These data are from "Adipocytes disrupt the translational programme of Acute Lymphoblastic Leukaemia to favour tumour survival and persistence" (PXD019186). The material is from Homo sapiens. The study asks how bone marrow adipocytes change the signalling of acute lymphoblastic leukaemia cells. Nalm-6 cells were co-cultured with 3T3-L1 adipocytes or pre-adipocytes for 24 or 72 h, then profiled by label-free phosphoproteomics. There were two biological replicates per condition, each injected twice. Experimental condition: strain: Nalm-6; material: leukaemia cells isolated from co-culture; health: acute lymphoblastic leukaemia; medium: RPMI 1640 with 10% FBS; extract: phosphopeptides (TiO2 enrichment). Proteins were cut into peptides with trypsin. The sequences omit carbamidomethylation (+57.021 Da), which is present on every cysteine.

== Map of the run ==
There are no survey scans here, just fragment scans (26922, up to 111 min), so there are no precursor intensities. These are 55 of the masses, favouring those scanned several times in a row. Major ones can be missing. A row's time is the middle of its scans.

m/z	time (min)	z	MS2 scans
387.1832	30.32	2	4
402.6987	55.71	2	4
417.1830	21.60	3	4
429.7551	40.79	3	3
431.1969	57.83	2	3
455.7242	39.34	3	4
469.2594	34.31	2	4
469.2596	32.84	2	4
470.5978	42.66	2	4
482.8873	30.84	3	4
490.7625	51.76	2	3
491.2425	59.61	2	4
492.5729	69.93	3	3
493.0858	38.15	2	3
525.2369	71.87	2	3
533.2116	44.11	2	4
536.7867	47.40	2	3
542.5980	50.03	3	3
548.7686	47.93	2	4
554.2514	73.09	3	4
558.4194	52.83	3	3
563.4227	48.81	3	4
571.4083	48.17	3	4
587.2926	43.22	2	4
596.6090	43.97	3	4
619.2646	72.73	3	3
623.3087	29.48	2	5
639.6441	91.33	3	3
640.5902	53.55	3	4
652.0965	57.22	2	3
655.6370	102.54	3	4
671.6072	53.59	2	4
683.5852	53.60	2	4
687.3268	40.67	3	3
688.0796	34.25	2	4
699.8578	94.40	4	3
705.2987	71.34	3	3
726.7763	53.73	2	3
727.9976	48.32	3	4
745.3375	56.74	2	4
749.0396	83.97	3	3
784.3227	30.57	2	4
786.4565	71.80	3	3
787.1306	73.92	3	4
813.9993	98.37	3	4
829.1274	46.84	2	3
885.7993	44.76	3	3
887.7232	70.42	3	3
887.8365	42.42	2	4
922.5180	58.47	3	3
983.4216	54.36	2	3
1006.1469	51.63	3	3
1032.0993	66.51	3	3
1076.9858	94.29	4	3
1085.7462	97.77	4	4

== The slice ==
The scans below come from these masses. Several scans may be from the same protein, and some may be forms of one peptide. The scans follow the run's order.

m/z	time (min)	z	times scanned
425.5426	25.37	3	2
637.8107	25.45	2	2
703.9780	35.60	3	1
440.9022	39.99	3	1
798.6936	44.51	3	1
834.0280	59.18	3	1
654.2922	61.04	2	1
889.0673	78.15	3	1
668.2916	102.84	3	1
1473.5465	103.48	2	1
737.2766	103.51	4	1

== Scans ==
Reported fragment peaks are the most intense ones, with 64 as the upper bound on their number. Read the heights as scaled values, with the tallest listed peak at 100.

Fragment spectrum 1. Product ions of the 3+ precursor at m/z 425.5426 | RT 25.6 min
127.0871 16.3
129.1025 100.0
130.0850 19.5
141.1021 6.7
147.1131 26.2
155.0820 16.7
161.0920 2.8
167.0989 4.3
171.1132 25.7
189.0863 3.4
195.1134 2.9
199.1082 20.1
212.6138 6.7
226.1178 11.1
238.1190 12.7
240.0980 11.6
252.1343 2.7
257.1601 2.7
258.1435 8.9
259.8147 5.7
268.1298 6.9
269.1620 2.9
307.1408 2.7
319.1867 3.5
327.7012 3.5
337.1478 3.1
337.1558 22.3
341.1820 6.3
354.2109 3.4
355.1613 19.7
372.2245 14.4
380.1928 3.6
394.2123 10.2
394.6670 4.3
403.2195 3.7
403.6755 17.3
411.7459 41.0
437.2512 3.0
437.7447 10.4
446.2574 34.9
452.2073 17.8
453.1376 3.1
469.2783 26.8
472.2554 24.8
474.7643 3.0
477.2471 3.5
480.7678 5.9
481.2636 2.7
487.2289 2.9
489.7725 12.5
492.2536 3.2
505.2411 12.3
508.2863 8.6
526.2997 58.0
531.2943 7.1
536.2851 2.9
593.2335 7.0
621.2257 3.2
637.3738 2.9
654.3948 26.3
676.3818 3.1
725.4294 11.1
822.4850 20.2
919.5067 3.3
Proposed sequence: PTSS(+79.97)PAKGPPQK, 90%; else PTS(+79.97)SPAKGPPQK, 5%
The doubt is over which residue is modified.
From: Treacle protein (TCOF1, Q13428)
Annotation, assuming the first: y1 (147.1131), y3 (372.2245), y4 (469.2783), y5 (526.2997), y6 (654.3948), y6 2+ (327.7012), y7 (725.4294), y8 (822.4850), y8 2+ (411.7459), b2 (199.1082), b4 (453.1376), b6 (621.2257), b8 2+ (403.6755), b9 2+ (452.2073), y1-H2O (129.1025), y1-NH3 (130.0850), y2-H2O (257.1601), y6-NH3 (637.3738), y6-NH3 2+ (319.1867), y9-H3PO4 2+ (446.2574), y10-H3PO4 2+ (489.7725), b3-H2O (268.1298), b4-H3PO4 (355.1613), b8-H2O 2+ (394.6670), a2 (171.1132), a3 (258.1435), a6 (593.2335), int(GP-CO) (127.0871), int(GP) (155.0820), int(TS-CO) (161.0920), int(TS) (189.0863), int(PP) (195.1134), int(PQ) (226.1178), int(GPP) (252.1343), int(GPPQ) (380.1928)

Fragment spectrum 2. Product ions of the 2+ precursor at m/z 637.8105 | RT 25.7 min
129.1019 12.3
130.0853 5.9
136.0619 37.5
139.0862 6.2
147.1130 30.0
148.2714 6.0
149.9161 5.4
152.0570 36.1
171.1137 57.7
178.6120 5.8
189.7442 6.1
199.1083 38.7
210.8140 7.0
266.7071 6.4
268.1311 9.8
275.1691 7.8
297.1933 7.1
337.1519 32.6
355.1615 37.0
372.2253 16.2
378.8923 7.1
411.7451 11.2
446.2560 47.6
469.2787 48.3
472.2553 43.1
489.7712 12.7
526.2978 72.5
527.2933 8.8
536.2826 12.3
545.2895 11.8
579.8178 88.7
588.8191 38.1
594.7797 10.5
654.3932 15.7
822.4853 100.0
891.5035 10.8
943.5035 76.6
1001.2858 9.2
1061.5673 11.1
The same neutral mass as scan 1, at another charge and at about the same time. Shared peaks include that scan's b2, y1, y3, y4, y5, y6, y8 and y8 2+.
Proposed sequence: PTSS(+79.97)PAKGPPQK, 98%
From: Treacle protein (TCOF1, Q13428)
Annotation: y1 (147.1130), y2 (275.1691), y3 (372.2253), y4 (469.2787), y5 (526.2978), y6 (654.3932), y8 (822.4853), y8 2+ (411.7451), b2 (199.1083), y1-H2O (129.1019), y1-NH3 (130.0853), y9-H3PO4 (891.5035), y9-H3PO4 2+ (446.2560), y10-H3PO4 2+ (489.7712), b3-H2O (268.1311), b4-H3PO4 (355.1615), a2 (171.1137), p-H3PO4 2+ (588.8191), int(PAK) (297.1933)

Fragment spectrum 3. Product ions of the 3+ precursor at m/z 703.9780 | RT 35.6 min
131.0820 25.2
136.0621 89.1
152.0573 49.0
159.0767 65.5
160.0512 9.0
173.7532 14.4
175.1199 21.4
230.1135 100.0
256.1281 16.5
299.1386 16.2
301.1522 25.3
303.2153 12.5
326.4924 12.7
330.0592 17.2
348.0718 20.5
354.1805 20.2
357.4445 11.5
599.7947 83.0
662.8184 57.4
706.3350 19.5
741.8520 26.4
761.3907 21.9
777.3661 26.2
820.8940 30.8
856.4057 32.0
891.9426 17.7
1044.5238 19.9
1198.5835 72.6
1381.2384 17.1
Proposed sequence: SAAAASAASGS(+79.97)PGPGEGSAGGEKR, 95%; else SAAAASAAS(+79.97)GSPGPGEGSAGGEKR, 5%
The doubt is over which residue is modified.
From: Transcription intermediary factor 1-beta (TRIM28, Q13263)
Annotation, assuming the first: y1 (175.1199), y2 (303.2153), y8 (761.3907), y11 (1044.5238), y13 (1198.5835), y13 2+ (599.7947), b2 (159.0767), b3 (230.1135), b4 (301.1522), y15-H3PO4 2+ (662.8184), y16-H3PO4 2+ (706.3350), y17-H3PO4 2+ (741.8520), y18-H3PO4 2+ (777.3661), y19-H3PO4 2+ (820.8940), y20-H3PO4 2+ (856.4057), b5-H2O (354.1805), a2 (131.0820)

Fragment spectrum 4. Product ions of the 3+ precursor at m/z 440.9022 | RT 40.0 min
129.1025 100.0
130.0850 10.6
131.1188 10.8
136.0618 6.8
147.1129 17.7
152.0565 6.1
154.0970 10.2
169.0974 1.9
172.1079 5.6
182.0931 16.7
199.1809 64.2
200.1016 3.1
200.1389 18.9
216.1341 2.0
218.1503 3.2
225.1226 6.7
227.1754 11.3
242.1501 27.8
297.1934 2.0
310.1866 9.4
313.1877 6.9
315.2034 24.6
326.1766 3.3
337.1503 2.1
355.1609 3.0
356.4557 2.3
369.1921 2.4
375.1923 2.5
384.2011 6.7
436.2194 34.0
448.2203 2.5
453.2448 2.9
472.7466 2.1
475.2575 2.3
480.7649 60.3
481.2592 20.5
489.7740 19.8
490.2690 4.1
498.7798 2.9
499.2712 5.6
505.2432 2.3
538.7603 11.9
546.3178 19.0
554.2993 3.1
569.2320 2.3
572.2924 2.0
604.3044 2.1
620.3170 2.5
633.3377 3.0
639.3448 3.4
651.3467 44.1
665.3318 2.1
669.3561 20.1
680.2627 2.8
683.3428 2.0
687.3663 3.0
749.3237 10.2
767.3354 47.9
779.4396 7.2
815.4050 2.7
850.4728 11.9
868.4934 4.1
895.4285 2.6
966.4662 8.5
Proposed sequence: ILQAKPTSS(+79.97)PAK, 65%; else ILQAKPTS(+79.97)SPAK, 35%
The doubt is over which residue is modified.
From: Treacle protein (TCOF1, Q13428)
Annotation, assuming the first: y1 (147.1129), y2 (218.1503), y3 (315.2034), y5 (569.2320), y7 (767.3354), y8 (895.4285), y8 2+ (448.2203), y9 (966.4662), y11 2+ (604.3044), b2 (227.1754), y1-H2O (129.1025), y1-NH3 (130.0850), y2-H2O (200.1389), y3-H2O (297.1934), y7-H3PO4 (669.3561), y7-H2O (749.3237), y9-H3PO4 (868.4934), y10-H3PO4 2+ (498.7798), y10-H2O 2+ (538.7603), a2 (199.1809), int(LQA) (313.1877)

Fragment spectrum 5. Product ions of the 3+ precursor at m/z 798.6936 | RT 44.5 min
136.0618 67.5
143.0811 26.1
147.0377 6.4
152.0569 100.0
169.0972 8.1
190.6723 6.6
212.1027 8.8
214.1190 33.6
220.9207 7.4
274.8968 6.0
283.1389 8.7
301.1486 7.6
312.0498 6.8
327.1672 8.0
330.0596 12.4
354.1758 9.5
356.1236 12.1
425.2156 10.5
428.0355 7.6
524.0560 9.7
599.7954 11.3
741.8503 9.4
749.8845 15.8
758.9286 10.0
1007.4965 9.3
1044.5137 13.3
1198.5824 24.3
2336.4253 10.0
Proposed sequence: AAAASAAAASAASGS(+79.97)PGPGEGSAGGEKR, 40%; else AAAASAAAASAAS(+79.97)GSPGPGEGSAGGEKR, 15%
The doubt is over which residue is modified.
From: Transcription intermediary factor 1-beta (TRIM28, Q13263), if the peptide is right
Annotation, assuming the first: y11 (1044.5137), y13 (1198.5824), y13 2+ (599.7954), b2 (143.0811), b3 (214.1190), y17-H3PO4 2+ (741.8503), b5-H2O (354.1758), b6-H2O (425.2156), int(GPG) (212.1027), int(AAAS) (301.1486)

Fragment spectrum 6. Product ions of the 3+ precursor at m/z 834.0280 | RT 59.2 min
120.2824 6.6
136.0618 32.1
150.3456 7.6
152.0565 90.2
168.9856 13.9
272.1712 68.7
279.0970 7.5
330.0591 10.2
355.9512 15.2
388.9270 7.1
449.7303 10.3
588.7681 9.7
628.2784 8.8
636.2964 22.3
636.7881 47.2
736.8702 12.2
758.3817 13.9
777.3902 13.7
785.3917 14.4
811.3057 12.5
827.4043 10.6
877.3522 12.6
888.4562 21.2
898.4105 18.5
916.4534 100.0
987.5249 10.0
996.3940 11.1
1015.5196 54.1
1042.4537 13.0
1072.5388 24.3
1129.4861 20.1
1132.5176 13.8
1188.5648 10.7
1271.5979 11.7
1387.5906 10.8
Proposed sequence: LREVMESAVGNSSGSGQNEES(+79.97)PR, 90%
From: F-box only protein 28 (FBXO28, Q9NVF7)
Annotation: y2 (272.1712), y6 (811.3057), y8 (996.3940), b6 (758.3817), b8 (916.4534), b9 (1015.5196), b10 (1072.5388), y8-H3PO4 (898.4105), y10-H3PO4 (1042.4537), y11-H3PO4 (1129.4861), y14-H3PO4 (1387.5906), b7-H2O (827.4043), b8-H2O 2+ (449.7303), a8 (888.4562), a9 (987.5249)

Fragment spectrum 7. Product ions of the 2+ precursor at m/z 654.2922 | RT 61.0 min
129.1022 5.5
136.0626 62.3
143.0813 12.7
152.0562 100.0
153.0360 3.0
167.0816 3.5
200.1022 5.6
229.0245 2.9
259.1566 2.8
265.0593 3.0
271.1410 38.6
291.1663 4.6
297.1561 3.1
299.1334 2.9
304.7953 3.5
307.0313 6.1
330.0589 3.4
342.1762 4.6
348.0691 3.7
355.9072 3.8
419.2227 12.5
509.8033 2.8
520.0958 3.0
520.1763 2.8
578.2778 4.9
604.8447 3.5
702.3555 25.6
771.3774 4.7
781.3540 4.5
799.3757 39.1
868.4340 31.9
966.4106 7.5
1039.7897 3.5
Proposed sequence: AAQAPS(+79.97)PWGASGK, 99%
From: AF4/FMR2 family member 3 (AFF3, P51826)
Annotation: y3 (291.1663), y5 (419.2227), y7 (702.3555), y9 (966.4106), b2 (143.0813), b3 (271.1410), b4 (342.1762), y1-H2O (129.1022), y8-H3PO4 (771.3774), y9-H3PO4 (868.4340), int(QAP) (297.1561)

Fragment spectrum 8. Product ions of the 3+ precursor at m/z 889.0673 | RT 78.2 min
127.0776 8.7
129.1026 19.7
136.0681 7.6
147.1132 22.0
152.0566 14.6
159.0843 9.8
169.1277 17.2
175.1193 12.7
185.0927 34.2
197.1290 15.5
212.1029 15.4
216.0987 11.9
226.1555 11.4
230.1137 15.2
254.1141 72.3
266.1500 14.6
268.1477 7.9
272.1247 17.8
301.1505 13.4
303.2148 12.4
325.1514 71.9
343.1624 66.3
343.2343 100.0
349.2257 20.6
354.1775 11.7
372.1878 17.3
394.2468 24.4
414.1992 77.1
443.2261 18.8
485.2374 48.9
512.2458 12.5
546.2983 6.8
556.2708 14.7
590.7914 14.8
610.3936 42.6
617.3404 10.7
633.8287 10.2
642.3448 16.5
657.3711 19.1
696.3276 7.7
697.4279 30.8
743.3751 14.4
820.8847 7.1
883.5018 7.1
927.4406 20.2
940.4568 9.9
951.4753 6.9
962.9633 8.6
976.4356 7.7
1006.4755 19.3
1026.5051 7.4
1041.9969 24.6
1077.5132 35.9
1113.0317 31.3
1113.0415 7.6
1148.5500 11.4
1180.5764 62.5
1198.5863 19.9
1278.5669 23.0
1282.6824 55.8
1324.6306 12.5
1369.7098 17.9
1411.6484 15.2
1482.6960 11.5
Proposed sequence: (+42.01)-AASAAAASAAAASAASGSPGPGEGS(+79.97)AGGEKR, 99%
From: Transcription intermediary factor 1-beta (TRIM28, Q13263)
Annotation: y1 (175.1193), y2 (303.2148), y5 (546.2983), y6 (617.3404), y22 2+ (976.4356), b2 (185.0927), b3 (272.1247), b4 (343.1624), b5 (414.1992), b6 (485.2374), b7 (556.2708), y8-H3PO4 (743.3751), y11-H3PO4 (1026.5051), y13-H3PO4 (1180.5764), y13-H3PO4 2+ (590.7914), y15-H3PO4 (1324.6306), y16-H3PO4 (1411.6484), y17-H3PO4 (1482.6960), y19-H3PO4 2+ (820.8847), y23-H3PO4 2+ (962.9633), y24-H3PO4 2+ (1006.4755), y25-H3PO4 2+ (1041.9969), y26-H3PO4 2+ (1077.5132), y27-H3PO4 2+ (1113.0317), y28-H3PO4 2+ (1148.5500), b3-H2O (254.1141), b4-H2O (325.1514), b9-H2O (696.3276), int(GPG) (212.1029), int(ASG) (216.0987), int(ASA) (230.1137), int(ASAA) (301.1505), int(GGEK) (372.1878)

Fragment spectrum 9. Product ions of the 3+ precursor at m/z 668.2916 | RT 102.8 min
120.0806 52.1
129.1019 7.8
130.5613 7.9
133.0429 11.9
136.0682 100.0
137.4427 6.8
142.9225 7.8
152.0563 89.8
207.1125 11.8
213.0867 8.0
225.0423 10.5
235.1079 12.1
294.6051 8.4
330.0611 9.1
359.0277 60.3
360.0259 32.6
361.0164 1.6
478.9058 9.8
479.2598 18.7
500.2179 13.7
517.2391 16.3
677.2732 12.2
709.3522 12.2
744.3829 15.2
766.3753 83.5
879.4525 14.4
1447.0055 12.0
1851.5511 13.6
Proposed sequence: YAS(+79.97)NVCFTTLGTEFGQK, 90%
From: Sacsin (SACS, Q9NZJ4)
Annotation: y4 (479.2598), y6 (709.3522), y7 (766.3753), y8 (879.4525), b2 (235.1079), y1-H2O (129.1019), b5-H3PO4 (517.2391), b6-H3PO4 (677.2732), a2 (207.1125), F immonium (120.0806), C(cam) immonium (133.0429)

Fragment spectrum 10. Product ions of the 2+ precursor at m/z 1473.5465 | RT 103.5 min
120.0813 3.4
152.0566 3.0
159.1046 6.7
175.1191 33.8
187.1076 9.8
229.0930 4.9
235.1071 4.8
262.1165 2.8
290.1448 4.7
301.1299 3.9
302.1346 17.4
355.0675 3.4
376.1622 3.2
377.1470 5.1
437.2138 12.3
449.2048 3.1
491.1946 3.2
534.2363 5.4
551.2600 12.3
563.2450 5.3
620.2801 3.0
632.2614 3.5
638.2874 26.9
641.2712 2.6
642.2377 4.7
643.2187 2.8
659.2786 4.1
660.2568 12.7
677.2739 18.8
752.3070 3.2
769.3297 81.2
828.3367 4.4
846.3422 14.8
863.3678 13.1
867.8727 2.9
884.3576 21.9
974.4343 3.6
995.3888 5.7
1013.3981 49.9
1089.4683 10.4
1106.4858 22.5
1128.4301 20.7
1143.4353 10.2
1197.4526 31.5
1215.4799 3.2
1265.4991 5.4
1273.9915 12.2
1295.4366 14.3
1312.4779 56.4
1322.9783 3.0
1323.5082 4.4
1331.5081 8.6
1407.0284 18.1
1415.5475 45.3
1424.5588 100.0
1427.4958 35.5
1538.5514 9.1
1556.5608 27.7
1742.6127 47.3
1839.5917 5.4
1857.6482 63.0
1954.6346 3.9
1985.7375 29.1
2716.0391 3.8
Proposed sequence: SVDFNNWKDWEDDS(+79.97)DEDMSNFDR, 99%
From: Prostaglandin E synthase 3 (PTGES3, Q15185)
Annotation: y1 (175.1191), y2 (290.1448), y3 (437.2138), y4 (551.2600), y5 (638.2874), y6 (769.3297), y7 (884.3576), y8 (1013.3981), y9 (1128.4301), y10 (1295.4366), y20 2+ (1322.9783), b2 (187.1076), b3 (302.1346), b4 (449.2048), b5 (563.2450), b7 (863.3678), b9 (1106.4858), y4-NH3 (534.2363), y5-H2O (620.2801), y6-NH3 (752.3070), y8-H2O (995.3888), y10-H3PO4 (1197.4526), y11-H3PO4 (1312.4779), y12-H3PO4 (1427.4958), y14-H3PO4 (1742.6127), y15-H3PO4 (1857.6482), y16-H3PO4 (1985.7375), y18-H3PO4 2+ (1143.4353), y20-H3PO4 2+ (1273.9915), y21-H3PO4 2+ (1331.5081), b6-H2O (659.2786), b6-NH3 (660.2568), b7-NH3 (846.3422), b8-NH3 (974.4343), b9-NH3 (1089.4683), p-H3PO4 2+ (1424.5588), int(NN) (229.0930), int(FN) (262.1165), int(NW) (301.1299), int(FNN) (376.1622), int(DFN) (377.1470), F immonium (120.0813)

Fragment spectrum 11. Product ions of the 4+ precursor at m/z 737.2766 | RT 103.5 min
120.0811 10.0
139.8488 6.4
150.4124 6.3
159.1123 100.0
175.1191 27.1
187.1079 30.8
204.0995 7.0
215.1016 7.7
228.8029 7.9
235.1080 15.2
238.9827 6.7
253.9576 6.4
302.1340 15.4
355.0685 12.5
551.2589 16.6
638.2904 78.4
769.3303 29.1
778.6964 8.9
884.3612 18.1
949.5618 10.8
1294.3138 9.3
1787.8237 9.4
Same neutral mass as scan 10, at another charge and at about the same time. Recurring here: scan 10's b2, b3, y1, y4, y5, y6 and y7.
Proposed sequence: SVDFNNWKDWEDDS(+79.97)DEDMSNFDR, 90%
From: Prostaglandin E synthase 3 (PTGES3, Q15185)
Annotation: y1 (175.1191), y4 (551.2589), y5 (638.2904), y6 (769.3303), y7 (884.3612), b2 (187.1079), b3 (302.1340), a2 (159.1123), int(VD) (215.1016), F immonium (120.0811)

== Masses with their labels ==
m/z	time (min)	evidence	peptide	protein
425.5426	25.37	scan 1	PTSS(+79.97)PAKGPPQK (site uncertain)	TCOF1
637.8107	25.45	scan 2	PTSS(+79.97)PAKGPPQK	TCOF1
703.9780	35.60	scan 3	SAAAASAASGS(+79.97)PGPGEGSAGGEKR (site uncertain)	TRIM28
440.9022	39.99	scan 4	ILQAKPTSS(+79.97)PAK (site uncertain)	TCOF1
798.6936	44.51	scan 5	AAAASAAAASAASGS(+79.97)PGPGEGSAGGEKR (only a guess)	TRIM28, if the peptide is right
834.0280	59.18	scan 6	LREVMESAVGNSSGSGQNEES(+79.97)PR	FBXO28
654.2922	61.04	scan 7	AAQAPS(+79.97)PWGASGK	AFF3
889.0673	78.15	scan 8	(+42.01)-AASAAAASAAAASAASGSPGPGEGS(+79.97)AGGEKR	TRIM28
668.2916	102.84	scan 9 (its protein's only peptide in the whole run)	YAS(+79.97)NVCFTTLGTEFGQK	SACS (rests on one peptide)
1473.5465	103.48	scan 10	SVDFNNWKDWEDDS(+79.97)DEDMSNFDR	PTGES3
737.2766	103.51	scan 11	SVDFNNWKDWEDDS(+79.97)DEDMSNFDR	PTGES3

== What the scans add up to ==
- Scans 1, 2 and 4: 2 peptides of Treacle protein (TCOF1, Q13428). These scans cover residues 575-591 of its 1488 residues.
- Scans 3 and 8: 2 peptides of Transcription intermediary factor 1-beta (TRIM28, Q13263). These scans cover residues 2-32 of its 835 residues. Scan 5 may belong here too.